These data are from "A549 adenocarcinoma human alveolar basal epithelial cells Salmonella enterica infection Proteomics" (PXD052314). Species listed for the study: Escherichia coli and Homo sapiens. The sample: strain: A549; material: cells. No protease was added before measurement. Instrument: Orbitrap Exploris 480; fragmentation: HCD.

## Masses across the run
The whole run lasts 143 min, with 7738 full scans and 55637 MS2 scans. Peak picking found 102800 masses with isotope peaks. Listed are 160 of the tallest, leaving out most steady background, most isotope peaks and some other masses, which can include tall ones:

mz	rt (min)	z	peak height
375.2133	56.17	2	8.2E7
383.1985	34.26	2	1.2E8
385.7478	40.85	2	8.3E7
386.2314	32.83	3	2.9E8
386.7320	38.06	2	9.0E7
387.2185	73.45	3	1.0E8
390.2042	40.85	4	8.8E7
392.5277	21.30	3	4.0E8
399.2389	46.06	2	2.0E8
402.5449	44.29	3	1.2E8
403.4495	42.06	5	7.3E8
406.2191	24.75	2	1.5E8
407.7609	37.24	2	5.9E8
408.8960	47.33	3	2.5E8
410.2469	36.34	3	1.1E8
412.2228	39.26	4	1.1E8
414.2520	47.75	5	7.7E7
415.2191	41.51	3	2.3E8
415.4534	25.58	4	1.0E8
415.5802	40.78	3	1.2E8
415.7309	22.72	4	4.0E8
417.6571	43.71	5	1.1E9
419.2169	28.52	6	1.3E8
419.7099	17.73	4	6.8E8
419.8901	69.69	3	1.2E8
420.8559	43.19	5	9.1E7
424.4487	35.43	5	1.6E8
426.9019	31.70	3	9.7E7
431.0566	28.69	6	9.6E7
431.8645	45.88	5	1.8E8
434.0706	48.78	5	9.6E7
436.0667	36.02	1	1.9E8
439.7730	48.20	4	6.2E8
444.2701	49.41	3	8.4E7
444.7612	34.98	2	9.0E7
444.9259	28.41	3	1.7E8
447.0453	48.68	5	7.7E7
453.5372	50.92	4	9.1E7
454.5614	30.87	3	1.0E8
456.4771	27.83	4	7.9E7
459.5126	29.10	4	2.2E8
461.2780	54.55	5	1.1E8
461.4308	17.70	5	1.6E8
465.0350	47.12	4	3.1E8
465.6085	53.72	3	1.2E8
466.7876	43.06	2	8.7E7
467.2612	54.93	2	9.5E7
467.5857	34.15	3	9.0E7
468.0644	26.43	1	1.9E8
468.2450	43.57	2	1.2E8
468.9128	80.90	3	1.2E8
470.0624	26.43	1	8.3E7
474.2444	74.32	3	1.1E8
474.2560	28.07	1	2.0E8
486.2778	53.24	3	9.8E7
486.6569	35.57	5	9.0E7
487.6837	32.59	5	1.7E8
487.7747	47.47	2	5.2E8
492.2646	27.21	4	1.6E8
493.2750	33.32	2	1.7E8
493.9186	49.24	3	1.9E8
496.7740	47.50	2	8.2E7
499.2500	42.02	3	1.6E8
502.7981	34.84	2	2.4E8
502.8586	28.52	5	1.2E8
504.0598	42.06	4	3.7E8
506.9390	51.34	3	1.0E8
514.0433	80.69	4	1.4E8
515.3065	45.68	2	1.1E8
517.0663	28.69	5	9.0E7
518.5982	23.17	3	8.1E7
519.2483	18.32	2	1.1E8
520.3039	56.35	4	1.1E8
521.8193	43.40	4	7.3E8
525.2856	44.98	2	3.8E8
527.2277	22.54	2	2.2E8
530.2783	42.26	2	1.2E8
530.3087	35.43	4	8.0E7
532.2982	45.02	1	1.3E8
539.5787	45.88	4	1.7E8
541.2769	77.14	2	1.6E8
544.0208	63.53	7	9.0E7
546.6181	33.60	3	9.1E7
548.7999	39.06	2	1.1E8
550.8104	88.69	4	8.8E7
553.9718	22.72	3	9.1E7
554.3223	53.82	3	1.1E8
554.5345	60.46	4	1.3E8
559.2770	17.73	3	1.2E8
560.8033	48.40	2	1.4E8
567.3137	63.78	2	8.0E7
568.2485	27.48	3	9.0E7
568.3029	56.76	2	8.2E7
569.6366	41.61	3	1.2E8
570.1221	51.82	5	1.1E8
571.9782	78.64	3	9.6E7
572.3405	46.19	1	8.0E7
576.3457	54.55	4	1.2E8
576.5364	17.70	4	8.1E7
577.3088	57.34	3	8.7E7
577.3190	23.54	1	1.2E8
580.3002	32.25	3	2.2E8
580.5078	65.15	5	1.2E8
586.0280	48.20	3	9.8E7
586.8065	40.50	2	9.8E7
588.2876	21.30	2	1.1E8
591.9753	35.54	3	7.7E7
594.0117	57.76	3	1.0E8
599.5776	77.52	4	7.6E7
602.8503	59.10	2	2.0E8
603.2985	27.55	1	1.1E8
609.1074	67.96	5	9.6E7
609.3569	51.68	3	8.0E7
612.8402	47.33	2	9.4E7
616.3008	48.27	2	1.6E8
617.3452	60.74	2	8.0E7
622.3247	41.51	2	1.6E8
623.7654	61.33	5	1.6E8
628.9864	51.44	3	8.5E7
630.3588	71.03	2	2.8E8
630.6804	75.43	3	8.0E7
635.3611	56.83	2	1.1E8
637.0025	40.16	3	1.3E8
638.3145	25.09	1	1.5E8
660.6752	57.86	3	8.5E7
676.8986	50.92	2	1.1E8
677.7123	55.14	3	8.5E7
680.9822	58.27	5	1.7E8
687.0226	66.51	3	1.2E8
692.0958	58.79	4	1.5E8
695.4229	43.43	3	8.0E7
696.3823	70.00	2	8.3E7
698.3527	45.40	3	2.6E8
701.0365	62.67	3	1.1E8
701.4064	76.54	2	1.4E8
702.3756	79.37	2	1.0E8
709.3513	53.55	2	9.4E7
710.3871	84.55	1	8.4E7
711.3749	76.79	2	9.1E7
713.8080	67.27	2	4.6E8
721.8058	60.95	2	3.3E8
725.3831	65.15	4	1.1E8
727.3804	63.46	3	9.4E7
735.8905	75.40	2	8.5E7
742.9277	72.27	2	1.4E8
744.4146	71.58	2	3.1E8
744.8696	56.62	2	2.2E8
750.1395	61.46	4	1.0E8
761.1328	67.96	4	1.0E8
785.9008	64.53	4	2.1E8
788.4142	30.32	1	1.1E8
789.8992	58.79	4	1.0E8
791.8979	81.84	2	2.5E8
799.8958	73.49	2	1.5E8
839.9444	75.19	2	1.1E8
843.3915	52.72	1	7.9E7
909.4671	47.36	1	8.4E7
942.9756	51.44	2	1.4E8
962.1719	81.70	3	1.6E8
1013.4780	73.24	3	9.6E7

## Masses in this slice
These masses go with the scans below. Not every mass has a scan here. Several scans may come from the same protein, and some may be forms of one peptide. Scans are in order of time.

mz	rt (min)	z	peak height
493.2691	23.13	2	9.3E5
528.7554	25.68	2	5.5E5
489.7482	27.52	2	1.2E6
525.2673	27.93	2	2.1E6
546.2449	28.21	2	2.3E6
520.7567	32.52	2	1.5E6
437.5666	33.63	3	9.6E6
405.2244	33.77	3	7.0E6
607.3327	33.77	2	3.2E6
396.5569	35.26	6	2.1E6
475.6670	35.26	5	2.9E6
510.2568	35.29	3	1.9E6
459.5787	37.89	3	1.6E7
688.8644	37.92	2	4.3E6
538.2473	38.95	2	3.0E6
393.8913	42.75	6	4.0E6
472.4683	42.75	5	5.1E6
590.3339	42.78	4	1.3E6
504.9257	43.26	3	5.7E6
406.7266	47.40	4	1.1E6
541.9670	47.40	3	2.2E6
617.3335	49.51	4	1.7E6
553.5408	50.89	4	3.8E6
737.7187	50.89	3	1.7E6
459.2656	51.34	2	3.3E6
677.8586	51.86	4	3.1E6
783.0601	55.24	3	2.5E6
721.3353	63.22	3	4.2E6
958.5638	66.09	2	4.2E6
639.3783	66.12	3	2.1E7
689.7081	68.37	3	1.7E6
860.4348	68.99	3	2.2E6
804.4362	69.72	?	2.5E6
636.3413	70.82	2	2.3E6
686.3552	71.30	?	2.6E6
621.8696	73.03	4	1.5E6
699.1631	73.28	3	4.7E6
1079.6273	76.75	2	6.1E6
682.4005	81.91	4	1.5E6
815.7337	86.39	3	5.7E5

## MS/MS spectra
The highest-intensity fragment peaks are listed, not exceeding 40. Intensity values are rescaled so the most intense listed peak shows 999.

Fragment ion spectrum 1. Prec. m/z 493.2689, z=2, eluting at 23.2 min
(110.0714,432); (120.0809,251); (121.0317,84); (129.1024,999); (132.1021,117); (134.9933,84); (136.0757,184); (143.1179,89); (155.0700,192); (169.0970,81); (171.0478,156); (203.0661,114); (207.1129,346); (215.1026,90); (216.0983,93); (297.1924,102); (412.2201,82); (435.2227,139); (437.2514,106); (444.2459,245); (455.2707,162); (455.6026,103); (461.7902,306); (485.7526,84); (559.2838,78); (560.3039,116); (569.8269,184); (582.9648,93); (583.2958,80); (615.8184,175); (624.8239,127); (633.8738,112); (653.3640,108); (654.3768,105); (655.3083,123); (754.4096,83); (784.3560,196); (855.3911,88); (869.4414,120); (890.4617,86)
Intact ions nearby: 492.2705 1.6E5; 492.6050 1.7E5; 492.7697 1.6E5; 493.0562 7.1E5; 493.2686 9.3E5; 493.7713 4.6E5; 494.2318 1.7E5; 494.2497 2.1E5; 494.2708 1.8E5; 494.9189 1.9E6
Ranking:
1. PAKDIQTNV: 0.90
From: 26S proteasome non-ATPase regulatory subunit 8 (PSMD8, P48556)
Assignments: 169.0970 b2, 215.1026 y2-17, 297.1924 b3, 412.2201 b4, 653.3640 b6, 754.4096 b7

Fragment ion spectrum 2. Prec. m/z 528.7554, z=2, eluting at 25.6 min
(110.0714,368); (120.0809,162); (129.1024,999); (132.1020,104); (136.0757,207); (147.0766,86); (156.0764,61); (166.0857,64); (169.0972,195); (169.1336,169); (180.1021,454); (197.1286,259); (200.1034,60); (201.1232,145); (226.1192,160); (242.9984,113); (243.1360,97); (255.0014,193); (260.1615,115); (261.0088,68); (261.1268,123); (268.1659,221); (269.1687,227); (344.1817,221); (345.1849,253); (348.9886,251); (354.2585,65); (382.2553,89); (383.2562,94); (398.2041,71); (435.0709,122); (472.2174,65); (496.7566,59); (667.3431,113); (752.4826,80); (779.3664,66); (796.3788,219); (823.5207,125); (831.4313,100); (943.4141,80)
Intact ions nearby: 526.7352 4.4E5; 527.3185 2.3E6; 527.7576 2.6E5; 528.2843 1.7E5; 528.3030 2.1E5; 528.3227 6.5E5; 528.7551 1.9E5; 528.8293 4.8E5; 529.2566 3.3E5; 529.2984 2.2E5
Ranking:
1. LM(+15.99)EGSYNKV: 0.90
From: 26S proteasome non-ATPase regulatory subunit 8 (PSMD8, P48556)
Assignments: 136.0757 Y immonium, 197.1286 b2-64, 261.1268 b2, 472.2174 y8^2+, 496.7566 prec-64^2+, 667.3431 y6, 779.3664 y7-17, 796.3788 y7, 943.4141 y8

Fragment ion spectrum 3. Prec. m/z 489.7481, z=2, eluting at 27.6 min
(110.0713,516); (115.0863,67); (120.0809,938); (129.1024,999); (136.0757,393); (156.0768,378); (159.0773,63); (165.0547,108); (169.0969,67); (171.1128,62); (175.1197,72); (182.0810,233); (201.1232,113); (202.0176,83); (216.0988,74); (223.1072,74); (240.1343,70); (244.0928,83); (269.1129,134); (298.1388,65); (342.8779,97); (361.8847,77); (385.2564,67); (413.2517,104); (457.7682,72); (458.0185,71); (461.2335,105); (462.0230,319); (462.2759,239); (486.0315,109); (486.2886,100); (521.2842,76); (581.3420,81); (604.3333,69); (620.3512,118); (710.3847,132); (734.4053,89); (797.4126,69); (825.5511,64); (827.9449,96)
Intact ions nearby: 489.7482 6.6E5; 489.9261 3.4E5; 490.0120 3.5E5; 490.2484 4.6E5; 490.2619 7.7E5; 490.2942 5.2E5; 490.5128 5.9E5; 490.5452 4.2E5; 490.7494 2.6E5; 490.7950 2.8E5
Ranking:
1. KGNIPAESY: 0.99
From: 26S proteasome non-ATPase regulatory subunit 8 (PSMD8, P48556)
Assignments: 136.0757 Y immonium, 169.0969 b2-17, 182.0810 y1, 269.1129 y2, 385.2564 a4, 413.2517 b4, 581.3420 b6, 710.3847 b7, 797.4126 b8

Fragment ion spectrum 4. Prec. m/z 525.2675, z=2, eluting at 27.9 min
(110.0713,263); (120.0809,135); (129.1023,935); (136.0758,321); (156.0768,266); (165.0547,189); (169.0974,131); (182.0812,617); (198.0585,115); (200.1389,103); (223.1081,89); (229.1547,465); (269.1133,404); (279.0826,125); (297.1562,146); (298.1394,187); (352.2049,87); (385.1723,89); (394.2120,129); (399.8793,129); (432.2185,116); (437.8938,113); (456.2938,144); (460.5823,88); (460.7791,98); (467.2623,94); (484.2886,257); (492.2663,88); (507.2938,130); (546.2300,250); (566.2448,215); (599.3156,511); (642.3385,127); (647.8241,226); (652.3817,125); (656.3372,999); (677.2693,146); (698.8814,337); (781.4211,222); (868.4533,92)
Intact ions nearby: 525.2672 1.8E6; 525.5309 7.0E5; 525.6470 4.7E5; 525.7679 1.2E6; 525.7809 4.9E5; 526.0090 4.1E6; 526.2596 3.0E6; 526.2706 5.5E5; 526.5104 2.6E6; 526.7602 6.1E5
Relative to scan 3, this peptide measures about 71.04 Da heavier. Recurring here: scan 3's y1 and y2. Shifted by that mass: scan 3's b4 to 484.2886 (b5 here), b6 to 652.3817 (b7 here), b7 to 781.4211 (b8 here), b8 to 868.4533 (b9 here).
Ranking:
1. AKGNIPAESY: 0.99
From: 26S proteasome non-ATPase regulatory subunit 8 (PSMD8, P48556)
Assignments: 136.0758 Y immonium, 182.0812 y1, 200.1389 b2, 269.1133 y2, 298.1394 internal PAE, 385.1723 internal PAES, 456.2938 a5, 467.2623 b5-17, 484.2886 b5, 566.2448 y5, 652.3817 b7, 781.4211 b8, 868.4533 b9

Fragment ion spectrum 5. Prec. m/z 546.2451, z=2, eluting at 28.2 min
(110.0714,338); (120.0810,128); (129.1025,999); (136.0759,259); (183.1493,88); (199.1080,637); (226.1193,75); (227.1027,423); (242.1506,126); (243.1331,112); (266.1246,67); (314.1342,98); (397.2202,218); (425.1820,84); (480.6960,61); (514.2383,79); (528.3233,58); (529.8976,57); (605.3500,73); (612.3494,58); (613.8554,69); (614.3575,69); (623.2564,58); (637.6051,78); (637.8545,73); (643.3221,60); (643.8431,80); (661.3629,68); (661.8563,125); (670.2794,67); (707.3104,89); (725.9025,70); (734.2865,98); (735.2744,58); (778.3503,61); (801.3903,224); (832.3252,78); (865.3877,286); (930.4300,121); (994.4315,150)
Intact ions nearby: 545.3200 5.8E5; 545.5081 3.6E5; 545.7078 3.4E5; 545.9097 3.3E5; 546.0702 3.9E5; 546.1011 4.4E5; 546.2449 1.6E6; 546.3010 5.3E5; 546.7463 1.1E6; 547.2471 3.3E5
Ranking:
1. PESAYM(+15.99)HQL: 0.99
From: 26S proteasome non-ATPase regulatory subunit 8 (PSMD8, P48556)
Assignments: 110.0714 H immonium, 136.0759 Y immonium, 199.1080 a2, 227.1027 b2, 242.1506 y2-18, 243.1331 y2-17, 266.1246 internal HQ, 314.1342 b3, 397.2202 y3, 480.6960 b8^2+, 643.3221 y5-64, 707.3104 y5, 778.3503 y6, 801.3903 y7-64, 832.3252 b7, 865.3877 y7, 930.4300 y8-64, 994.4315 y8

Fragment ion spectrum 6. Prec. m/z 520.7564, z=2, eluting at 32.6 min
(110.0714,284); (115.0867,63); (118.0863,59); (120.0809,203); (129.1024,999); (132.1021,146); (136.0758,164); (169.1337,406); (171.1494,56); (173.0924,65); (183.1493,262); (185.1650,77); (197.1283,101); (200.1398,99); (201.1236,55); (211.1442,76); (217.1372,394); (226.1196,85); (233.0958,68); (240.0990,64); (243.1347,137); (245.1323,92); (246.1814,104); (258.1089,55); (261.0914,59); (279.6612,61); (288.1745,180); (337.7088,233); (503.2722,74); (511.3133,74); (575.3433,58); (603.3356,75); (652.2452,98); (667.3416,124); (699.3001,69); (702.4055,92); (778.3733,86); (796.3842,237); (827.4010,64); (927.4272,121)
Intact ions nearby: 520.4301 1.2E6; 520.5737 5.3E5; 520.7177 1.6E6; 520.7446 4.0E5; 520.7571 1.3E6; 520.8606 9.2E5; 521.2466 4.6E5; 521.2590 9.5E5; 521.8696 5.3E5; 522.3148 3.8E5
Relative to scan 2, this peptide measures about 16.00 Da lighter. Recurring here: scan 2's y6 and y7. Moved by the same mass: scan 2's b2 to 245.1323, y8 to 927.4272.
Ranking:
1. LMEGSYNKV: 0.99
From: 26S proteasome non-ATPase regulatory subunit 8 (PSMD8, P48556)
Assignments: 118.0863 y1, 136.0758 Y immonium, 217.1372 a2, 245.1323 b2, 246.1814 y2, 667.3416 y6, 778.3733 y7-18, 796.3842 y7, 927.4272 y8

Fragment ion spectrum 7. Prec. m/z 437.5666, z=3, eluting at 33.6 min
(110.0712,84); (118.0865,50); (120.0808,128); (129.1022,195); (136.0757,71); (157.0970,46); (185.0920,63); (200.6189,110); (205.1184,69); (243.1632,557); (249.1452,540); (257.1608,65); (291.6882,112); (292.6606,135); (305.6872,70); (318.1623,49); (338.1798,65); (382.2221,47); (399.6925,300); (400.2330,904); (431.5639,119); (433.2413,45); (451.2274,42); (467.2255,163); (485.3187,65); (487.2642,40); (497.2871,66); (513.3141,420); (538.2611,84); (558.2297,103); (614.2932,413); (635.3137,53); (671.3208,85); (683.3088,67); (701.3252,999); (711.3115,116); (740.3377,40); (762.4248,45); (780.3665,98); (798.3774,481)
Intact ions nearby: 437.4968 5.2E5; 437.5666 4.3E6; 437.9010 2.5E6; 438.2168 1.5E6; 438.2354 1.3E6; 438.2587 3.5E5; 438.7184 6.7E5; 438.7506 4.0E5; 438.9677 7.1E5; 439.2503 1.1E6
Ranking:
1. RKDIPSFERY: 0.99
From: 26S proteasome non-ATPase regulatory subunit 8 (PSMD8, P48556)
Assignments: 120.0808 F immonium, 136.0757 Y immonium, 157.0970 internal PS-28, 185.0920 internal PS, 200.6189 b3^2+, 257.1608 b4^2+, 305.6872 b5^2+, 338.1798 y2, 382.2221 b3-18, 399.6925 y6^2+, 400.2330 b3, 431.5639 prec-18^3+, 467.2255 y3, 485.3187 a4, 513.3141 b4, 614.2932 y4, 683.3088 y5-18, 701.3252 y5, 780.3665 y6-18, 798.3774 y6

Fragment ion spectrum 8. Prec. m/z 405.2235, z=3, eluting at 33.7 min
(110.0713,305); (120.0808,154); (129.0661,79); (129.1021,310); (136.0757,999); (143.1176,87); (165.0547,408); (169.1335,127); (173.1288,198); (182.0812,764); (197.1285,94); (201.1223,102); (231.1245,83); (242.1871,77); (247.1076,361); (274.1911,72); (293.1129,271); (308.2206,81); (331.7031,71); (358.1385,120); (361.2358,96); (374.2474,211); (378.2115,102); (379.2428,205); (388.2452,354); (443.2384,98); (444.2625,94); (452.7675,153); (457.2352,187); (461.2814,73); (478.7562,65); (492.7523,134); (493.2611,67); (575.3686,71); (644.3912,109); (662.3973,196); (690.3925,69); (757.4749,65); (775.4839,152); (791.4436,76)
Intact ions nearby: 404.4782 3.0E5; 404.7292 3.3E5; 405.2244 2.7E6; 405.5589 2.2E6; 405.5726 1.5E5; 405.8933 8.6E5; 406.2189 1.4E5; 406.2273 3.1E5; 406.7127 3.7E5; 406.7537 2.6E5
Ranking:
1. IKHPVSLEQY: 0.99
From: 26S proteasome non-ATPase regulatory subunit 8 (PSMD8, P48556)
Assignments: 110.0713 H immonium, 136.0757 Y immonium, 169.1335 internal PV-28, 173.1288 internal SL-28, 182.0812 y1, 197.1285 internal PV, 201.1223 internal SL, 242.1871 b2, 293.1129 y2-17, 331.7031 b6^2+, 361.2358 b3-18, 379.2428 b3, 388.2452 b7^2+, 452.7675 b8^2+, 575.3686 b5, 644.3912 b6-18, 662.3973 b6, 757.4749 b7-18, 775.4839 b7

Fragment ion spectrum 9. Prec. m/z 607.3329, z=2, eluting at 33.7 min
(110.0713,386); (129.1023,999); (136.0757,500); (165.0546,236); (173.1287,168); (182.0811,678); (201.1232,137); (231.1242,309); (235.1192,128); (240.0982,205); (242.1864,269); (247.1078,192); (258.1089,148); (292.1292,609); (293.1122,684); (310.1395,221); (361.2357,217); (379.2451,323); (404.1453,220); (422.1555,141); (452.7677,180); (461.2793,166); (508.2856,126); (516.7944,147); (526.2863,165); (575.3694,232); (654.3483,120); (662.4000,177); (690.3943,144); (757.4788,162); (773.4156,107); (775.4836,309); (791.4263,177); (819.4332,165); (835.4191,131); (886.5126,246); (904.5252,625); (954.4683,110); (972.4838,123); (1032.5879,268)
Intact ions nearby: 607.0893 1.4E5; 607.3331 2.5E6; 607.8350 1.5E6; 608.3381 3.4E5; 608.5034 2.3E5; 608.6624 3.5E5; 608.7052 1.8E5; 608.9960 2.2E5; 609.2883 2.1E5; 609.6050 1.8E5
The same neutral mass as scan 8, at another charge and at about the same time. Shared peaks include that scan's b2, b3, b5, b6, b7, b8^2+ and y1.
Ranking:
1. IKHPVSLEQY: 0.99
From: 26S proteasome non-ATPase regulatory subunit 8 (PSMD8, P48556)
Assignments: 110.0713 H immonium, 136.0757 Y immonium, 173.1287 internal SL-28, 182.0811 y1, 201.1232 internal SL, 235.1192 internal HP, 240.0982 internal EQ-18, 242.1864 b2, 258.1089 internal EQ, 292.1292 y2-18, 293.1122 y2-17, 310.1395 y2, 361.2357 b3-18, 379.2451 b3, 422.1555 y3-17, 452.7677 b8^2+, 508.2856 b9-17^2+, 516.7944 b9^2+, 526.2863 internal PVSLE, 575.3694 b5, 654.3483 internal PVSLEQ, 662.4000 b6, 757.4788 b7-18, 775.4836 b7, 835.4191 y7, 886.5126 b8-18, 904.5252 b8, 954.4683 y8-18, 972.4838 y8, 1032.5879 b9

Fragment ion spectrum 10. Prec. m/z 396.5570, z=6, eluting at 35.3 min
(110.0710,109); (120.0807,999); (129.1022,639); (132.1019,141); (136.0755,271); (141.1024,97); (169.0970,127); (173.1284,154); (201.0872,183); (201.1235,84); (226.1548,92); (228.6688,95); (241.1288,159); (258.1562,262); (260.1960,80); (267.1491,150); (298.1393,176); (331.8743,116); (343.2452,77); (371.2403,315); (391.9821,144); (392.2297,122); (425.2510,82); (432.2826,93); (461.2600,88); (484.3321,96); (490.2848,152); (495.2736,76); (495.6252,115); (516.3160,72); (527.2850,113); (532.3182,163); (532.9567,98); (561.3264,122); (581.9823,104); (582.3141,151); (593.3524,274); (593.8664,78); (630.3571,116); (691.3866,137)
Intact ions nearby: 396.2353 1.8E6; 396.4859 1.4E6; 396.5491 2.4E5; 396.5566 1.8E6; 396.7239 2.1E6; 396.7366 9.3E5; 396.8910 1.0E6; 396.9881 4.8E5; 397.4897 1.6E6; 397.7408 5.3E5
Ranking:
1. TRILFFNTPKKM(+15.99)TDYAKKR: 0.90
From: 26S proteasome non-ATPase regulatory subunit 8 (PSMD8, P48556)
Assignments: 120.0807 F immonium, 136.0755 Y immonium, 241.1288 b2-17, 258.1562 b2, 343.2452 a3, 371.2403 b3, 461.2600 y11^3+, 532.9567 y13^3+, 581.9823 y14^3+, 582.3141 y14^3+ M+1, 691.3866 y11^2+

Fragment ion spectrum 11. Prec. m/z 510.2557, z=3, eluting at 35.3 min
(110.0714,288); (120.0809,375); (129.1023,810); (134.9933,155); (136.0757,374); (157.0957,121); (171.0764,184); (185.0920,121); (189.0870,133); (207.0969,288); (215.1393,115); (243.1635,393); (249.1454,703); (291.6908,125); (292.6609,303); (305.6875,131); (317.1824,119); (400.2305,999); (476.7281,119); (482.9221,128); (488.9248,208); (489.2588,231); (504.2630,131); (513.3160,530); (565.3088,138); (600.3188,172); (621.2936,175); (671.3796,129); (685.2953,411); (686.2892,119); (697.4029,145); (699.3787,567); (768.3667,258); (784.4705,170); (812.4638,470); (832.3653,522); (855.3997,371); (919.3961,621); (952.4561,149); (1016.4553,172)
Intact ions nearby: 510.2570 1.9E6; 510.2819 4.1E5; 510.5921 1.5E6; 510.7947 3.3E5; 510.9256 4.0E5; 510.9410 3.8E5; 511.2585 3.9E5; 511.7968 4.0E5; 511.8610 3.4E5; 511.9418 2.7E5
Against scan 7, the neutral mass is about 218.07 Da heavier. Recurring here: scan 7's b3, b4 and b5^2+. Moved by the same mass: scan 7's y3 to 685.2953 (y5 here), y4 to 832.3653 (y6 here), y5 to 919.3961 (y7 here), y6 to 1016.4553 (y8 here).
Ranking:
1. RKDIPSFERYM(+15.99)A: 0.99
From: 26S proteasome non-ATPase regulatory subunit 8 (PSMD8, P48556)
Assignments: 120.0809 F immonium, 136.0757 Y immonium, 305.6875 b5^2+, 400.2305 b3, 488.9248 prec-64^3+, 489.2588 prec-64^3+ M+1, 513.3160 b4, 565.3088 b9^2+, 685.2953 y5, 697.4029 b6, 768.3667 y6-64, 832.3653 y6, 855.3997 y7-64, 919.3961 y7, 952.4561 y8-64, 1016.4553 y8

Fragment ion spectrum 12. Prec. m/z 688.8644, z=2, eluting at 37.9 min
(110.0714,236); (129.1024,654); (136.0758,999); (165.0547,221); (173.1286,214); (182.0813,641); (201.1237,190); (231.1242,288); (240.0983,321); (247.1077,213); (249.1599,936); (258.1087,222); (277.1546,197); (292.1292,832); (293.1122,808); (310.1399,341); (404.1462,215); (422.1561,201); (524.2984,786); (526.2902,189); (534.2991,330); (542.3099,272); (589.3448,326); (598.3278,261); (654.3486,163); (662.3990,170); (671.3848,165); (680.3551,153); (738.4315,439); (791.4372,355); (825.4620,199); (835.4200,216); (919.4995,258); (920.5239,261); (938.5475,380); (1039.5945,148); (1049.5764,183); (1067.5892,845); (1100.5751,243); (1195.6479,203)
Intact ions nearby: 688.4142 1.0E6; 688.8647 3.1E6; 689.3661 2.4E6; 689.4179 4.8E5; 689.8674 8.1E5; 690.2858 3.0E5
Relative to scan 9, this peptide measures about 163.06 Da heavier. Recurring here: scan 9's y1, y2 and y7. Moved by the same mass: that scan's b3 to 542.3099 (b4 here), b5 to 738.4315 (b6 here), b6 to 825.4620 (b7 here), b7 to 938.5475 (b8 here), b8 to 1067.5892 (b9 here).
Ranking:
1. YIKHPVSLEQY: 0.99
From: 26S proteasome non-ATPase regulatory subunit 8 (PSMD8, P48556)
Assignments: 110.0714 H immonium, 136.0758 Y immonium, 173.1286 internal SL-28, 182.0813 y1, 201.1237 internal SL, 240.0983 internal EQ-18, 249.1599 a2, 258.1087 internal EQ, 277.1546 b2, 292.1292 y2-18, 293.1122 y2-17, 310.1399 y2, 422.1561 y3-17, 524.2984 b4-18, 526.2902 internal PVSLE, 534.2991 b9^2+, 542.3099 b4, 598.3278 b10^2+, 654.3486 internal PVSLEQ, 680.3551 prec-17^2+, 738.4315 b6, 825.4620 b7, 835.4200 y7, 938.5475 b8, 1039.5945 a9, 1049.5764 b9-18, 1067.5892 b9, 1100.5751 y9, 1195.6479 b10

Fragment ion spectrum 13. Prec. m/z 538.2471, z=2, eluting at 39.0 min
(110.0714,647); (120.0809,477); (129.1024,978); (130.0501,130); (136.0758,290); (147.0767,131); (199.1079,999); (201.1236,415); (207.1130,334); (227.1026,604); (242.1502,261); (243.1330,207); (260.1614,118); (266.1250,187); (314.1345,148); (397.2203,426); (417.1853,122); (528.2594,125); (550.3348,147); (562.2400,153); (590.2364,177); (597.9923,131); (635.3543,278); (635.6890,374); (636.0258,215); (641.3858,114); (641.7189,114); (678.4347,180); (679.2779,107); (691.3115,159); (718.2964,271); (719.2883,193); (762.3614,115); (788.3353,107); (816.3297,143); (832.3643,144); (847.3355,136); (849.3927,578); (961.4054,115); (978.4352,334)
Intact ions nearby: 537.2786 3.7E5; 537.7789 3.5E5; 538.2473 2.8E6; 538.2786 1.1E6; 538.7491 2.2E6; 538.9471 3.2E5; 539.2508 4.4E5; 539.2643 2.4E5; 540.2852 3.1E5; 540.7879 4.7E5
Compared with scan 5, this peptide measures about 16.00 Da lighter. The peaks in common include scan 5's b2, b3 and y3. Shifted by that mass: that scan's b7 to 816.3297, y6 to 762.3614, y7 to 849.3927, y8 to 978.4352.
Ranking:
1. PESAYMHQL: 0.99
From: 26S proteasome non-ATPase regulatory subunit 8 (PSMD8, P48556)
Assignments: 110.0714 H immonium, 136.0758 Y immonium, 199.1079 a2, 227.1026 b2, 242.1502 y2-18, 243.1330 y2-17, 260.1614 y2, 266.1250 internal HQ, 314.1345 b3, 397.2203 y3, 528.2594 y4, 679.2779 b6, 762.3614 y6, 788.3353 a7, 816.3297 b7, 832.3643 y7-17, 849.3927 y7, 961.4054 y8-17, 978.4352 y8

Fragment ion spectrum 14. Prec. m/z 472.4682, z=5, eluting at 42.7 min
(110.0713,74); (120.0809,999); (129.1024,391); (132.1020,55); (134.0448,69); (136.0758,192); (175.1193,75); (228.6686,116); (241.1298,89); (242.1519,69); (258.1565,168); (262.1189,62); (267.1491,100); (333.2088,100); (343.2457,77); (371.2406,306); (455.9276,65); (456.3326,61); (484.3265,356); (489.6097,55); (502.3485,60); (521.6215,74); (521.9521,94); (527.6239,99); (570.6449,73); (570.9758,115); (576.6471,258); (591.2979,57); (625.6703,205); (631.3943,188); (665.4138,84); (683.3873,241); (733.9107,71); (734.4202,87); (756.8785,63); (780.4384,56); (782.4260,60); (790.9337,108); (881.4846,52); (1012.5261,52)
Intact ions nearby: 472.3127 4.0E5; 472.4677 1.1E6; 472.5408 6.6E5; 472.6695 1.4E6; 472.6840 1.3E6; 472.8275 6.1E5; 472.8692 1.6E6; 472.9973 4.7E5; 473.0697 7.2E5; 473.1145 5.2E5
Relative to scan 10, this peptide measures about 15.99 Da lighter. The peaks in common include scan 10's b2 and b3. Moved by the same mass, divided by the ion's charge: that scan's y11^2+ to 683.3873, y11^3+ to 455.9276, y13^3+ to 527.6239, y14^3+ to 576.6471.
Ranking:
1. TRILFFNTPKKMTDYAKKR: 0.99
From: 26S proteasome non-ATPase regulatory subunit 8 (PSMD8, P48556)
Assignments: 120.0809 F immonium, 136.0758 Y immonium, 175.1193 y1, 241.1298 b2-17, 258.1565 b2, 262.1189 internal FN, 333.2088 y5^2+, 343.2457 a3, 371.2406 b3, 455.9276 y11^3+, 456.3326 a4, 484.3265 b4, 489.6097 y12^3+, 502.3485 y4, 527.6239 y13^3+, 576.6471 y14^3+, 625.6703 y15^3+, 631.3943 b5, 665.4138 y5, 683.3873 y11^2+, 733.9107 y12^2+, 780.4384 y6, 782.4260 y13-17^2+, 790.9337 y13^2+, 881.4846 y7, 1012.5261 y8

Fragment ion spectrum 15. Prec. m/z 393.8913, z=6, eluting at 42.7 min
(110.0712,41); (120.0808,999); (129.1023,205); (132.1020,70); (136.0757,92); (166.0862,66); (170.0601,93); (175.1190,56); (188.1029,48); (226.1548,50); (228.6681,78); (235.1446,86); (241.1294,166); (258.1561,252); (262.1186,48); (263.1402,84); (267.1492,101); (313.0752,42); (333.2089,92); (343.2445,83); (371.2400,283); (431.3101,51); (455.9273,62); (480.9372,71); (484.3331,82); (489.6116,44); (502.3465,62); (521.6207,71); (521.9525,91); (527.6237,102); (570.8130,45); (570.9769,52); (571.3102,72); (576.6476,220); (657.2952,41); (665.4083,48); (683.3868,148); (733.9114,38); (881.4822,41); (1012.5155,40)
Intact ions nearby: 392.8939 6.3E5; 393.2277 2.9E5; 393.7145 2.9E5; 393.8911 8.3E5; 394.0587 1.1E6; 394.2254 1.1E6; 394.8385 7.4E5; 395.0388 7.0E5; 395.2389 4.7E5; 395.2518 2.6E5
Same neutral mass as scan 14, at another charge and at about the same time. Recurring here: scan 14's y7, y8, y11^2+, y11^3+, y12^2+, y12^3+, y13^3+ and y14^3+.
Ranking:
1. TRILFFNTPKKMTDYAKKR: 0.99
From: 26S proteasome non-ATPase regulatory subunit 8 (PSMD8, P48556)
Assignments: 120.0808 F immonium, 136.0757 Y immonium, 175.1190 y1, 226.1548 internal PK, 241.1294 b2-17, 258.1561 b2, 262.1186 internal FN, 333.2089 y5^2+, 343.2445 a3, 371.2400 b3, 431.3101 y3, 455.9273 y11^3+, 484.3331 y4-18, 489.6116 y12^3+, 502.3465 y4, 527.6237 y13^3+, 570.8130 y9^2+, 576.6476 y14^3+, 665.4083 y5, 683.3868 y11^2+, 733.9114 y12^2+, 881.4822 y7, 1012.5155 y8

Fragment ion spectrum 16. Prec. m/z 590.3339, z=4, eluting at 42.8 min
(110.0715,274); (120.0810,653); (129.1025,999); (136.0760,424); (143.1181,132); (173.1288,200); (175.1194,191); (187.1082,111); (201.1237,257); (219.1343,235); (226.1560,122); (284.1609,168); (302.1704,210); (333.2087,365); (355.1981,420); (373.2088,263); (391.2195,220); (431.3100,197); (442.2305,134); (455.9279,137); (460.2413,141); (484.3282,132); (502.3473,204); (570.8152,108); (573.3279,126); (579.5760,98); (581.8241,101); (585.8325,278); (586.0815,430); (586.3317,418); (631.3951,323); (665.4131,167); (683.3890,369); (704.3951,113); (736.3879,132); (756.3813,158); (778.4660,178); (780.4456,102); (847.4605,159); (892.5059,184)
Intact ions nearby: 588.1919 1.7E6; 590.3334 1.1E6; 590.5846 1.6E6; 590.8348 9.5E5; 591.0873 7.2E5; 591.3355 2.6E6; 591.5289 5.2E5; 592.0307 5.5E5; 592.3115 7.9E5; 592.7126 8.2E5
Same neutral mass as scan 14, at another charge and at about the same time. Recurring here: scan 14's b5, y1, y4, y5, y5^2+, y6, y11^2+ and y11^3+.
Ranking:
1. TRILFFNTPKKMTDYAKKR: 0.99
From: 26S proteasome non-ATPase regulatory subunit 8 (PSMD8, P48556)
Assignments: 120.0810 F immonium, 136.0760 Y immonium, 175.1194 y1, 226.1560 internal PK, 333.2087 y5^2+, 431.3100 y3, 455.9279 y11^3+, 484.3282 b4, 502.3473 y4, 570.8152 y9^2+, 585.8325 prec-18^4+, 586.0815 prec-17^4+, 586.3317 prec-17^4+ M+1, 631.3951 b5, 665.4131 y5, 683.3890 y11^2+, 778.4660 b6, 780.4456 y6, 847.4605 b14^2+, 892.5059 b7

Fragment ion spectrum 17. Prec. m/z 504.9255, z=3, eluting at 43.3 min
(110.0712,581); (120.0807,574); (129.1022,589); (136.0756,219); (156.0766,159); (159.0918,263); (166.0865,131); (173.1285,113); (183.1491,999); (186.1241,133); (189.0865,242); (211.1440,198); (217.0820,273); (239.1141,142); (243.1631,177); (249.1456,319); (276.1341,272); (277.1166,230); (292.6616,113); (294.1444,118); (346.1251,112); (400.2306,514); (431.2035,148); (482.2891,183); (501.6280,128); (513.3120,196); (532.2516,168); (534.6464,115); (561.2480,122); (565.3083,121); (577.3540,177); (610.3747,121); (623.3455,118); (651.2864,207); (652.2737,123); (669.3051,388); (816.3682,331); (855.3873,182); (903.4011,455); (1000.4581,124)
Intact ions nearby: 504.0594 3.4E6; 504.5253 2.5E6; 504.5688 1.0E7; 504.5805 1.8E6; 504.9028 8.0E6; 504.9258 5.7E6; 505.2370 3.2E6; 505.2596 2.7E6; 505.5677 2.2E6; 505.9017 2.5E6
Relative to scan 11, this peptide measures about 15.99 Da lighter. Recurring here: scan 11's b3, b4 and b9^2+. Shifted by that mass: that scan's y5 to 669.3051, y6 to 816.3682, y7 to 903.4011, y8 to 1000.4581.
Ranking:
1. RKDIPSFERYMA: 0.99
From: 26S proteasome non-ATPase regulatory subunit 8 (PSMD8, P48556)
Assignments: 120.0807 F immonium, 136.0756 Y immonium, 400.2306 b3, 513.3120 b4, 565.3083 b9^2+, 610.3747 b5, 651.2864 y5-18, 652.2737 y5-17, 669.3051 y5, 816.3682 y6, 903.4011 y7, 1000.4581 y8

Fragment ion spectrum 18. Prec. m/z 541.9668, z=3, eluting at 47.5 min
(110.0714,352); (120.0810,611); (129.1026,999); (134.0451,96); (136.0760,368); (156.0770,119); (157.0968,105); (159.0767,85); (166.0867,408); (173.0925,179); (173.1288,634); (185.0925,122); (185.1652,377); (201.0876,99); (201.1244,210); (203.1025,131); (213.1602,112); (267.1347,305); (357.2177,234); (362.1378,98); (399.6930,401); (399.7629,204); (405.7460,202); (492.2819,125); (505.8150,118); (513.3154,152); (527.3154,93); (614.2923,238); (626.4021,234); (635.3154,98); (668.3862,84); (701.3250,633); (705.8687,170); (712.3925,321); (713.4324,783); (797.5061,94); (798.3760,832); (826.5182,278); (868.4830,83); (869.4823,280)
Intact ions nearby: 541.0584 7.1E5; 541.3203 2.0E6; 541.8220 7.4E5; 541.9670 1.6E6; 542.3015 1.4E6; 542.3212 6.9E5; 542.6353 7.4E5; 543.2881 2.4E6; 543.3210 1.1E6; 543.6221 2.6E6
Relative to scan 7, the neutral mass is about 313.20 Da heavier. Shared peaks include that scan's y4, y5, y6 and y6^2+. Moved by the same mass, divided by the ion's charge: that scan's b3 to 713.4324 (b6 here), b3^2+ to 357.2177 (b6^2+ here), b4 to 826.5182 (b7 here).
Ranking:
1. SILRKDIPSFERY: 0.90
From: 26S proteasome non-ATPase regulatory subunit 8 (PSMD8, P48556)
Assignments: 120.0810 F immonium, 136.0760 Y immonium, 157.0968 internal PS-28, 173.1288 a2, 185.0925 internal PS, 201.1244 b2, 357.2177 b6^2+, 399.6930 y6^2+, 513.3154 internal LRKD, 614.2923 y4, 701.3250 y5, 712.3925 y11^2+, 713.4324 b6, 798.3760 y6, 826.5182 b7

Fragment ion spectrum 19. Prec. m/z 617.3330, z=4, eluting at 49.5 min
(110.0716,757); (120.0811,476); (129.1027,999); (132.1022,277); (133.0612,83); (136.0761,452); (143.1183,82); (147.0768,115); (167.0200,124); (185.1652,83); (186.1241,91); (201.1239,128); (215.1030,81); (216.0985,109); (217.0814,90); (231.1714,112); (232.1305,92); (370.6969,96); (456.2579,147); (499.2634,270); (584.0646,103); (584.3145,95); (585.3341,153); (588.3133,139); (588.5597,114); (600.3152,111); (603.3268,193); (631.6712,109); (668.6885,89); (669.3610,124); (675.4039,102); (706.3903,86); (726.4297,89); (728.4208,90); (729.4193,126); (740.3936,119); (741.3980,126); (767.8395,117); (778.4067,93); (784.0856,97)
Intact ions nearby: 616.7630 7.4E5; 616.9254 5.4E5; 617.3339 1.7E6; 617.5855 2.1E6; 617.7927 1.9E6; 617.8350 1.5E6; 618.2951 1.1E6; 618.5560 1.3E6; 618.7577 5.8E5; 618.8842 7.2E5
Ranking:
1. RVAEFHTELERLPAKDIQTNV: 0.90
From: 26S proteasome non-ATPase regulatory subunit 8 (PSMD8, P48556)
Assignments: 110.0716 H immonium, 120.0811 b2-17^2+, 215.1030 y2-17, 232.1305 y2, 370.6969 b6^2+, 456.2579 b4, 603.3268 b5, 631.6712 b16^3+, 669.3610 b17^3+, 740.3936 b6, 741.3980 b12^2+

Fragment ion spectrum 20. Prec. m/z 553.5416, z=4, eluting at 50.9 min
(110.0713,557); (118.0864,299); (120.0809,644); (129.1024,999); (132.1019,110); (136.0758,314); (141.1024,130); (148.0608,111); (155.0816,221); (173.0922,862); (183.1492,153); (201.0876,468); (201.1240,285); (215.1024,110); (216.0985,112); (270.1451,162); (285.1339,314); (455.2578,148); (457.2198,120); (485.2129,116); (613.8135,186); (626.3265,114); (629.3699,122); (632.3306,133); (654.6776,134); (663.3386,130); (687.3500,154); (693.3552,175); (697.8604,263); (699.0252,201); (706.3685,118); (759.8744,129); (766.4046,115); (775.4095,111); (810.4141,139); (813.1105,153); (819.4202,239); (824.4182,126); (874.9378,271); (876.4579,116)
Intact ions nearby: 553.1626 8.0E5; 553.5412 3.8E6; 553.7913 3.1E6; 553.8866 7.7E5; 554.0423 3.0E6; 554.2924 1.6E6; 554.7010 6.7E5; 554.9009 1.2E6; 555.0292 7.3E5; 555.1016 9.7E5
Ranking:
1. AEFHTELERLPAKDIQTNV: 0.90
From: 26S proteasome non-ATPase regulatory subunit 8 (PSMD8, P48556)
Assignments: 110.0713 H immonium, 118.0864 y1, 120.0809 F immonium, 173.0922 a2, 201.0876 b2, 215.1024 y2-17, 216.0985 internal TN, 285.1339 internal FH, 457.2198 a4, 485.2129 b4, 613.8135 b10^2+, 697.8604 b12^2+, 810.4141 b14-18^2+, 819.4202 b14^2+

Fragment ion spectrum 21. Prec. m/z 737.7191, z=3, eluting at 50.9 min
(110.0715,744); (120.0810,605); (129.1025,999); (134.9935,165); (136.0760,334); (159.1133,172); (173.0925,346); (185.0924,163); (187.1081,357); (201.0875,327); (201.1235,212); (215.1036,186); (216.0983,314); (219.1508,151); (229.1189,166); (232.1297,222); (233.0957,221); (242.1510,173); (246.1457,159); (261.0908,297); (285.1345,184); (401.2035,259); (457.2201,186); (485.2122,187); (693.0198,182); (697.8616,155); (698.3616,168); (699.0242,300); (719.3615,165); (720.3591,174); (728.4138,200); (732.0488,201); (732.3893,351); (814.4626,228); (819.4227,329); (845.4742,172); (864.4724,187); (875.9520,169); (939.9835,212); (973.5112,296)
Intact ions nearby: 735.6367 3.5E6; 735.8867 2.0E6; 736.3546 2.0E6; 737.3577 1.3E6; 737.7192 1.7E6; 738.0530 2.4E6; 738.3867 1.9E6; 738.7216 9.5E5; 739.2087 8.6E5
The same neutral mass as scan 20, at another charge and at about the same time. Shared peaks include that scan's b2, b4, b12^2+ and b14^2+.
Ranking:
1. AEFHTELERLPAKDIQTNV: 0.90
From: 26S proteasome non-ATPase regulatory subunit 8 (PSMD8, P48556)
Assignments: 110.0715 H immonium, 120.0810 F immonium, 173.0925 a2, 201.0875 b2, 215.1036 y2-17, 232.1297 y2, 457.2201 a4, 485.2122 b4, 697.8616 b12^2+, 698.3616 b12^2+ M+1, 732.0488 prec-17^3+, 732.3893 prec-17^3+ M+1, 819.4227 b14^2+, 875.9520 b15^2+, 939.9835 b16^2+

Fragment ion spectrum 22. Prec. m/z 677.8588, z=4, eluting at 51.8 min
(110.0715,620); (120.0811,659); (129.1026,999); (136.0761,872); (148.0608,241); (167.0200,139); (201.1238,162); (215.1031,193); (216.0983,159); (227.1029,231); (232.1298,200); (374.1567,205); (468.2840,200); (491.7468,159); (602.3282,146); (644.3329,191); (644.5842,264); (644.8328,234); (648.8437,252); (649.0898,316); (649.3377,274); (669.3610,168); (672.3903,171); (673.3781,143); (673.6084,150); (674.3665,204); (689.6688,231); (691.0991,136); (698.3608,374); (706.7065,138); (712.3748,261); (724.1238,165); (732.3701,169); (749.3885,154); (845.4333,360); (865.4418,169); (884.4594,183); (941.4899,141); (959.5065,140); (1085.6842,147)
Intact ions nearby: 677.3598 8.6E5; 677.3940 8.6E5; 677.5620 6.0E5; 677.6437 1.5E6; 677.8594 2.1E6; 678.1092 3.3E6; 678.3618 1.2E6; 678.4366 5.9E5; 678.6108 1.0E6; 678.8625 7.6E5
Relative to scan 19, the neutral mass is about 242.10 Da heavier. Shared peaks include scan 19's y2. Shifted by that mass, divided by the ion's charge: scan 19's b4 to 698.3608 (b6 here), b5 to 845.4333 (b7 here), b6^2+ to 491.7468 (b8^2+ here), b16^3+ to 712.3748 (b18^3+ here).
Ranking:
1. QNRVAEFHTELERLPAKDIQTNV: 0.60
2. other: 0.40
From: 26S proteasome non-ATPase regulatory subunit 8 (PSMD8, P48556), if the peptide is right
Assignments: 110.0715 H immonium, 120.0811 F immonium, 215.1031 y2-17, 232.1298 y2, 491.7468 b8^2+, 673.6084 prec-17^4+, 698.3608 b6, 712.3748 b18^3+, 845.4333 b7

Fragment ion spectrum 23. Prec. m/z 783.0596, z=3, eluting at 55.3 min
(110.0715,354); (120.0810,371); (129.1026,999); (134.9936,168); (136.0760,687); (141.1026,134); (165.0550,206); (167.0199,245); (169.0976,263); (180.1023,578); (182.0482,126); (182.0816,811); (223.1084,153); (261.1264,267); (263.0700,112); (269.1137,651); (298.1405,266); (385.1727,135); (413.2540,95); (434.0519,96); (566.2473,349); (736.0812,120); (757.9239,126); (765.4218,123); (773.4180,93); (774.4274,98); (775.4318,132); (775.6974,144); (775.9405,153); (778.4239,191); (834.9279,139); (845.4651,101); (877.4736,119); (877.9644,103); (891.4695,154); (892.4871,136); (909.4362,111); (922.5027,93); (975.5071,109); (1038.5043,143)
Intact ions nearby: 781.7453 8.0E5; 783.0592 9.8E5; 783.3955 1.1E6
Compared with scan 4, the neutral mass is about 1297.64 Da heavier. The peaks in common include scan 4's y1, y2 and y5.
Ranking:
1. LM(+15.99)EGSYNKVFLAKGNIPAESY: 0.90
From: 26S proteasome non-ATPase regulatory subunit 8 (PSMD8, P48556)
Assignments: 120.0810 F immonium, 136.0760 Y immonium, 182.0816 y1, 261.1264 b2, 269.1137 y2, 298.1405 internal PAE, 385.1727 internal PAES, 413.2540 internal KGNI, 566.2473 y5, 834.9279 b15^2+, 891.4695 b16^2+, 975.5071 b18^2+, 1038.5043 b9

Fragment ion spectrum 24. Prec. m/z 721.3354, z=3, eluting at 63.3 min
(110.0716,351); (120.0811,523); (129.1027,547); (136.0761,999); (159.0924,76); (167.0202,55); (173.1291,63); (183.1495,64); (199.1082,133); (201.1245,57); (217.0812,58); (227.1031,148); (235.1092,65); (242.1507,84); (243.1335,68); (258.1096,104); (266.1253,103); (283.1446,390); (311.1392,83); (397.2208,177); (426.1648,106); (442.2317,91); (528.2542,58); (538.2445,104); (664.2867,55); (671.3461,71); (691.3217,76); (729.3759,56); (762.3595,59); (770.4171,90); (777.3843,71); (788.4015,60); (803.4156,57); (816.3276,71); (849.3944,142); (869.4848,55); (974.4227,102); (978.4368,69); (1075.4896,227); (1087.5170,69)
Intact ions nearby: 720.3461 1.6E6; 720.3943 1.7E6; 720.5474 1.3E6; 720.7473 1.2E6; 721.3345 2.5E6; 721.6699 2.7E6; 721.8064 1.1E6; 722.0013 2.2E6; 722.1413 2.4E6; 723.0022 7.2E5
Compared with scan 13, this peptide measures about 1086.50 Da heavier. Recurring here: that scan's y3, y4, y6, y7 and y8.
Ranking:
1. YFDYKEQLPESAYMHQL: 0.99
From: 26S proteasome non-ATPase regulatory subunit 8 (PSMD8, P48556)
Assignments: 110.0716 H immonium, 120.0811 F immonium, 136.0761 Y immonium, 199.1082 internal PE-28, 217.0812 internal ES, 227.1031 internal PE, 235.1092 internal AY, 242.1507 y2-18, 243.1335 y2-17, 258.1096 internal EQ, 266.1253 internal HQ, 283.1446 a2, 311.1392 b2, 397.2208 y3, 426.1648 b3, 528.2542 y4, 538.2445 y9^2+, 691.3217 y5, 762.3595 y6, 849.3944 y7, 974.4227 b7, 978.4368 y8, 1075.4896 y9, 1087.5170 b8

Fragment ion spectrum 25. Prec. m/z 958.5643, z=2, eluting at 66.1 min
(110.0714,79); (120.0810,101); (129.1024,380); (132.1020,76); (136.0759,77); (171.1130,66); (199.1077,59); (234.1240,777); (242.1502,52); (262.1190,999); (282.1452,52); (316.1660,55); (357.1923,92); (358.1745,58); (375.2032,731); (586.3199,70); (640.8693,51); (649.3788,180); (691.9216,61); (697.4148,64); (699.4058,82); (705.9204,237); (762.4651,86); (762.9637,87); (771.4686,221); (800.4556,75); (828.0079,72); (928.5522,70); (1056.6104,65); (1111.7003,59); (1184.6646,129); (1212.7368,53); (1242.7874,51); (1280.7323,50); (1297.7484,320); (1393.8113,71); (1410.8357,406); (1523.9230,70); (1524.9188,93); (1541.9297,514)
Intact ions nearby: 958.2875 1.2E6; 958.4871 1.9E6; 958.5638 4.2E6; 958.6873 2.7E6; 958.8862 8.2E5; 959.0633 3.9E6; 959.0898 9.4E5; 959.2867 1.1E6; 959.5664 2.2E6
Ranking:
1. NFLPTTGTKLTKQQLIL: 0.90
From: 26S proteasome non-ATPase regulatory subunit 8 (PSMD8, P48556)
Assignments: 120.0810 F immonium, 132.1020 y1, 171.1130 internal PT-28, 199.1077 internal PT, 234.1240 a2, 242.1502 internal QL, 262.1190 b2, 357.1923 b3-18, 358.1745 b3-17, 375.2032 b3, 586.3199 internal PTTGTK, 762.4651 y14-18^2+, 762.9637 y14-18^2+ M+1, 771.4686 y14^2+, 828.0079 y15^2+, 1242.7874 y11, 1523.9230 y14-18, 1524.9188 y14-18 M+1, 1541.9297 y14

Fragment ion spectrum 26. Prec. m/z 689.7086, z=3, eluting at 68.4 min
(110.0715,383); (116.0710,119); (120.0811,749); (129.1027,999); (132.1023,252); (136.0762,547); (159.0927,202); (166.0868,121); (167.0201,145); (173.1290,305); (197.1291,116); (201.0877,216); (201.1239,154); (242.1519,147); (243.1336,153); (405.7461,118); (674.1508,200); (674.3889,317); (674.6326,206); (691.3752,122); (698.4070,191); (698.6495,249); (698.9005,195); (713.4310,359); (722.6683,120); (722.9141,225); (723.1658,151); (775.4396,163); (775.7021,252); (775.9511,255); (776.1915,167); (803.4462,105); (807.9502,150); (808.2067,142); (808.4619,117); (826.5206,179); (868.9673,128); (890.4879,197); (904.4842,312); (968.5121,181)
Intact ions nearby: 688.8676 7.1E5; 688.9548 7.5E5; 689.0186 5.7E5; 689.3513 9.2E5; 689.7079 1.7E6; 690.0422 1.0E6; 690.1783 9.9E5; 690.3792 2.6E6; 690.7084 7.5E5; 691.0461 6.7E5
Compared with scan 18, this peptide measures about 443.23 Da heavier. The peaks in common include scan 18's b2, b6 and b7.
Ranking:
1. SILRKDIPSFERYMAQL: 0.90
From: 26S proteasome non-ATPase regulatory subunit 8 (PSMD8, P48556)
Assignments: 120.0811 F immonium, 132.1023 y1, 136.0762 Y immonium, 173.1290 a2, 201.1239 b2, 242.1519 y2-18, 243.1336 y2-17, 713.4310 b6, 803.4462 b13^2+, 826.5206 b7, 868.9673 b14^2+, 904.4842 b15^2+, 968.5121 b16^2+

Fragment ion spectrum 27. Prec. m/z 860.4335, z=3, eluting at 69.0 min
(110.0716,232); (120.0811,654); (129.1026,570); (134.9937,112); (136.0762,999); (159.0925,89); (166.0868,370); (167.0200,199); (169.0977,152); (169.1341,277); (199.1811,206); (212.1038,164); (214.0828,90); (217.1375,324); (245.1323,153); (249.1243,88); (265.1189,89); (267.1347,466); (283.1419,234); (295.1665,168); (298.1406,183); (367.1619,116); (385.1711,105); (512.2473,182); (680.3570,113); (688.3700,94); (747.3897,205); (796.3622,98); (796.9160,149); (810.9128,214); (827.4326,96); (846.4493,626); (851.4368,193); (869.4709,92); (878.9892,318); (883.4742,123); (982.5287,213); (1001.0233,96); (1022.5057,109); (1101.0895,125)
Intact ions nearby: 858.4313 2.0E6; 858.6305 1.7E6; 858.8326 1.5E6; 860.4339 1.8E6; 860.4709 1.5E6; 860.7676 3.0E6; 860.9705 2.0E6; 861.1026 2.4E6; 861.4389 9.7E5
Ranking:
1. LMEGSYNKVFLAKGNIPAESYTF: 0.60
2. other: 0.40
From: 26S proteasome non-ATPase regulatory subunit 8 (PSMD8, P48556), if the peptide is right
Assignments: 120.0811 F immonium, 136.0762 Y immonium, 166.0868 y1, 217.1375 a2, 245.1323 b2, 249.1243 y2-18, 267.1347 y2, 298.1406 internal PAE, 385.1711 internal PAES, 883.4742 b16^2+, 1022.5057 b9

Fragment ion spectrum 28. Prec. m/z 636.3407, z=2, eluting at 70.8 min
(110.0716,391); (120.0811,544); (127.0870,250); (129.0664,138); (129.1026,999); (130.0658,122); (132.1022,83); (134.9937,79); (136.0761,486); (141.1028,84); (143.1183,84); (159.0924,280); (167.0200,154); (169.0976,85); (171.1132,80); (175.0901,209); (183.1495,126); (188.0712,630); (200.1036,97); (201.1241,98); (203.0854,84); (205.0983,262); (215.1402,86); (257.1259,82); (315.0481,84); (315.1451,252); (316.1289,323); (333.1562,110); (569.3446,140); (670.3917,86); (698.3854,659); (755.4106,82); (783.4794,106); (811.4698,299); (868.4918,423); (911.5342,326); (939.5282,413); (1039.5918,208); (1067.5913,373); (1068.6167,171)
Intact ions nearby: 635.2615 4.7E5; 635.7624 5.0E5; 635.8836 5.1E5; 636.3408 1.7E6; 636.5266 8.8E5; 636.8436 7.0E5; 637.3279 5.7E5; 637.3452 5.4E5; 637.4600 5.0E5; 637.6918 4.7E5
Ranking:
1. ARDILEIGAQW: 0.99
From: 26S proteasome non-ATPase regulatory subunit 8 (PSMD8, P48556)
Assignments: 159.0924 W immonium, 205.0983 y1, 257.1259 internal GAQ, 315.1451 y2-18, 316.1289 y2-17, 333.1562 y2, 569.3446 b5, 670.3917 a6, 698.3854 b6, 783.4794 a7, 811.4698 b7, 868.4918 b8, 911.5342 a9, 939.5282 b9, 1039.5918 a10, 1067.5913 b10

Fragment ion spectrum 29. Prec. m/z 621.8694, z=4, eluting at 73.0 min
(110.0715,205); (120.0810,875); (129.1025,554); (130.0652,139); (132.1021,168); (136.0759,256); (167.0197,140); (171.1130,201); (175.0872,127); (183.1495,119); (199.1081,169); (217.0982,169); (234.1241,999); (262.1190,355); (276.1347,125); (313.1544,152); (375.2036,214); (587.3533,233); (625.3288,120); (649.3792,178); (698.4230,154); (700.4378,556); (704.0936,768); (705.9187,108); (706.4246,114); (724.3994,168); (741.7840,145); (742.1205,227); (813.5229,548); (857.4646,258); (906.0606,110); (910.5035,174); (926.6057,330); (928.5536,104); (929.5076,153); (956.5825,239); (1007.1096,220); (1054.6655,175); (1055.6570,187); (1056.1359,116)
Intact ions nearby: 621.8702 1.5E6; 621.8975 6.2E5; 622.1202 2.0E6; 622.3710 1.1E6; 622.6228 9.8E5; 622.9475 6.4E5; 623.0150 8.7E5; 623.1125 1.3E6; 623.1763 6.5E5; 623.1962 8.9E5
Relative to scan 25, this peptide measures about 568.33 Da heavier. Shared peaks include scan 25's b2, b3 and y1.
Ranking:
1. NFLPTTGTKLTKQQLILARDIL: 0.99
From: 26S proteasome non-ATPase regulatory subunit 8 (PSMD8, P48556)
Assignments: 120.0810 F immonium, 132.1021 y1, 171.1130 internal PT-28, 199.1081 internal PT, 234.1241 a2, 262.1190 b2, 375.2036 b3, 587.3533 y5, 700.4378 y6, 704.0936 y19^3+, 741.7840 y20^3+, 742.1205 y20^3+ M+1, 813.5229 y7, 906.0606 y16^2+, 926.6057 y8, 956.5825 y17^2+, 1007.1096 y18^2+, 1054.6655 y9

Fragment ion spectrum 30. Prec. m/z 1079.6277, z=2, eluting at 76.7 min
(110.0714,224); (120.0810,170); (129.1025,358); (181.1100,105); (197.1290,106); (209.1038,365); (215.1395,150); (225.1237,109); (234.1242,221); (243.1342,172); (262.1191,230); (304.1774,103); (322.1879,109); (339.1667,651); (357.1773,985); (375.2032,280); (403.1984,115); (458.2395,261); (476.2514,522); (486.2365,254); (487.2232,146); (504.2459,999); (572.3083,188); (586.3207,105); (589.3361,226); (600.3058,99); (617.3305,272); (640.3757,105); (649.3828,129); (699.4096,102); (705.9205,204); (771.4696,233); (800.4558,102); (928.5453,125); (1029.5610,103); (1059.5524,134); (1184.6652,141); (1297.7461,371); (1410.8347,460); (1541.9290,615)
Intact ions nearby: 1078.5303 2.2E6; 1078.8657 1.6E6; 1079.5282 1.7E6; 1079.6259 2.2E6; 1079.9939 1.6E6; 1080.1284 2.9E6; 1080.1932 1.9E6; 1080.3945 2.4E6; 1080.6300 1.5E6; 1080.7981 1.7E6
Compared with scan 25, the neutral mass is about 242.13 Da heavier. The peaks in common include that scan's y14 and y14^2+. Shifted by that mass: that scan's b2 to 504.2459 (b4 here), b3 to 617.3305 (b5 here).
Ranking:
1. ELNFLPTTGTKLTKQQLIL: 0.60
2. other: 0.40
From: 26S proteasome non-ATPase regulatory subunit 8 (PSMD8, P48556), if the peptide is right
Assignments: 120.0810 F immonium, 215.1395 a2, 225.1237 b2-18, 234.1242 internal NF-28, 243.1342 b2, 262.1191 internal NF, 339.1667 b3-18, 357.1773 b3, 375.2032 internal LNF, 476.2514 a4, 486.2365 b4-18, 487.2232 b4-17, 504.2459 b4, 586.3207 internal PTTGTK, 589.3361 a5, 600.3058 b5-17, 617.3305 b5, 771.4696 y14^2+, 1541.9290 y14

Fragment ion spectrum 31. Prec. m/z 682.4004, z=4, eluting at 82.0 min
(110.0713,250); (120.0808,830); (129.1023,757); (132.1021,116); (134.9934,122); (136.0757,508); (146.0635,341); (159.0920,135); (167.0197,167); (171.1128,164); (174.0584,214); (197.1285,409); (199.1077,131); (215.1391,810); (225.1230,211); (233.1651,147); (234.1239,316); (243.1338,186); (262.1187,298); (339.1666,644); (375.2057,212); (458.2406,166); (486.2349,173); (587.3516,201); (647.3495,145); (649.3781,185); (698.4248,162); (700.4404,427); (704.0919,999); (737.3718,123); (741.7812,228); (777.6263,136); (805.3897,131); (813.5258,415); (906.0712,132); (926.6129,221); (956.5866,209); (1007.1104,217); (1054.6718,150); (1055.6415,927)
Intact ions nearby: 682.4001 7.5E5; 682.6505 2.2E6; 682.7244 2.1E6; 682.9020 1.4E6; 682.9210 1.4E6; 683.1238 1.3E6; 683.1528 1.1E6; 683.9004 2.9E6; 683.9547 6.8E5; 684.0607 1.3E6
Relative to scan 29, this peptide measures about 242.12 Da heavier. Recurring here: scan 29's y7, y8, y9, y16^2+, y17^2+, y18^2+, y19^3+ and y20^3+.
Ranking:
1. ELNFLPTTGTKLTKQQLILARDIL: 0.99
From: 26S proteasome non-ATPase regulatory subunit 8 (PSMD8, P48556)
Assignments: 120.0808 F immonium, 132.1021 y1, 171.1128 internal PT-28, 199.1077 internal PT, 215.1391 a2, 225.1230 b2-18, 234.1239 internal NF-28, 243.1338 b2, 262.1187 internal NF, 339.1666 b3-18, 375.2057 internal LNF, 486.2349 b4-18, 587.3516 y5, 700.4404 y6, 704.0919 y19^3+, 741.7812 y20^3+, 813.5258 y7, 906.0712 y16^2+, 926.6129 y8, 956.5866 y17^2+, 1007.1104 y18^2+, 1054.6718 y9, 1055.6415 y19^2+

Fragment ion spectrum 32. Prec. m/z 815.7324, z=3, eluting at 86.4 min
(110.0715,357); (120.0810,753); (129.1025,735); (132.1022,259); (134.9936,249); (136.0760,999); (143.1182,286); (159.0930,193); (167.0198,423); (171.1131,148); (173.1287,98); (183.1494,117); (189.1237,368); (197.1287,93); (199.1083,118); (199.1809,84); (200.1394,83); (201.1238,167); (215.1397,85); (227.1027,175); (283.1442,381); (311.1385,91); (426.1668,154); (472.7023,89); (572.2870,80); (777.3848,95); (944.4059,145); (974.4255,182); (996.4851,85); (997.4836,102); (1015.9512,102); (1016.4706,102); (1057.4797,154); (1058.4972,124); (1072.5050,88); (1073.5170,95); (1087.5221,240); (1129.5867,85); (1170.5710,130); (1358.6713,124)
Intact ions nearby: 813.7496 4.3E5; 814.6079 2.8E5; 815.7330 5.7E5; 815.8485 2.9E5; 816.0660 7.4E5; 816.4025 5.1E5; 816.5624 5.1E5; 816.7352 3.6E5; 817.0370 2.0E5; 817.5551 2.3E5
Compared with scan 24, this peptide measures about 283.19 Da heavier. Shared peaks include that scan's b2, b3, b7 and b8. Moved by the same mass: that scan's y9 to 1358.6713 (y12 here).
Ranking:
1. YFDYKEQLPESAYMHQLLGL: 0.90
From: 26S proteasome non-ATPase regulatory subunit 8 (PSMD8, P48556)
Assignments: 110.0715 H immonium, 120.0810 F immonium, 132.1022 y1, 136.0760 Y immonium, 171.1131 y2-18, 189.1237 y2, 199.1083 internal PE-28, 227.1027 internal PE, 283.1442 a2, 311.1385 b2, 426.1668 b3, 974.4255 b7, 1015.9512 b16^2+, 1072.5050 b17^2+, 1087.5221 b8, 1358.6713 y12

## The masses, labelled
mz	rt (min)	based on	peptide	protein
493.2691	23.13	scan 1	PAKDIQTNV	PSMD8
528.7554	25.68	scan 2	LM(+15.99)EGSYNKV	PSMD8
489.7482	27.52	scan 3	KGNIPAESY	PSMD8
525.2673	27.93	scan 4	AKGNIPAESY	PSMD8
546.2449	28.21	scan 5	PESAYM(+15.99)HQL	PSMD8
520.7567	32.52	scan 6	LMEGSYNKV	PSMD8
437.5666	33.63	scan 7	RKDIPSFERY	PSMD8
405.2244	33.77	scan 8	IKHPVSLEQY	PSMD8
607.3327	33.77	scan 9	IKHPVSLEQY	PSMD8
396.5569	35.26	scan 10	TRILFFNTPKKM(+15.99)TDYAKKR	PSMD8
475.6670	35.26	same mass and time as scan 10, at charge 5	TRILFFNTPKKM(+15.99)TDYAKKR	PSMD8
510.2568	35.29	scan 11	RKDIPSFERYM(+15.99)A	PSMD8
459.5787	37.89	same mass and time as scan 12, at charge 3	YIKHPVSLEQY	PSMD8
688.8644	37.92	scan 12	YIKHPVSLEQY	PSMD8
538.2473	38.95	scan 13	PESAYMHQL	PSMD8
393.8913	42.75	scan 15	TRILFFNTPKKMTDYAKKR	PSMD8
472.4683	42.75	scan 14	TRILFFNTPKKMTDYAKKR	PSMD8
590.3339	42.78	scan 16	TRILFFNTPKKMTDYAKKR	PSMD8
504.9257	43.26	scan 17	RKDIPSFERYMA	PSMD8
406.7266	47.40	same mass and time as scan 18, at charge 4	SILRKDIPSFERY	PSMD8
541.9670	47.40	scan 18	SILRKDIPSFERY	PSMD8
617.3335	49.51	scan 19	RVAEFHTELERLPAKDIQTNV	PSMD8
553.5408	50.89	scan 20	AEFHTELERLPAKDIQTNV	PSMD8
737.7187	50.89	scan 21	AEFHTELERLPAKDIQTNV	PSMD8
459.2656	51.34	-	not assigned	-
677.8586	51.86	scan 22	QNRVAEFHTELERLPAKDIQTNV (uncertain)	PSMD8, if the peptide is right
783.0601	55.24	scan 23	LM(+15.99)EGSYNKVFLAKGNIPAESY	PSMD8
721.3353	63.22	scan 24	YFDYKEQLPESAYMHQL	PSMD8
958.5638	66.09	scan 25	NFLPTTGTKLTKQQLIL	PSMD8
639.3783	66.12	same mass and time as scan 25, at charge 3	NFLPTTGTKLTKQQLIL	PSMD8
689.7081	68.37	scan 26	SILRKDIPSFERYMAQL	PSMD8
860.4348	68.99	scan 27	LMEGSYNKVFLAKGNIPAESYTF (uncertain)	PSMD8, if the peptide is right
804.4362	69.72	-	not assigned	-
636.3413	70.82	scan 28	ARDILEIGAQW	PSMD8
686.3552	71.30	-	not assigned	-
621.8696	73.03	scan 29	NFLPTTGTKLTKQQLILARDIL	PSMD8
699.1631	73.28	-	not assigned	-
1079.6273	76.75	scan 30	ELNFLPTTGTKLTKQQLIL (uncertain)	PSMD8, if the peptide is right
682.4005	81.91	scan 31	ELNFLPTTGTKLTKQQLILARDIL	PSMD8
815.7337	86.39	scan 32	YFDYKEQLPESAYMHQLLGL	PSMD8

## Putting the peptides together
- Scans 1, 2, 3, 4, 5, 6, 7, 8, 9, 10, 11, 12, 13, 14, 15, 16, 17, 18, 19, 20, 21, 23, 24, 25, 26, 28, 29, 31 and 32: 21 peptides of 26S proteasome non-ATPase regulatory subunit 8 (PSMD8, P48556). These scans cover residues 125-171, 175-194, 204-256 and 288-306 of its 350 residues. Scans 22, 27 and 30 may belong here too.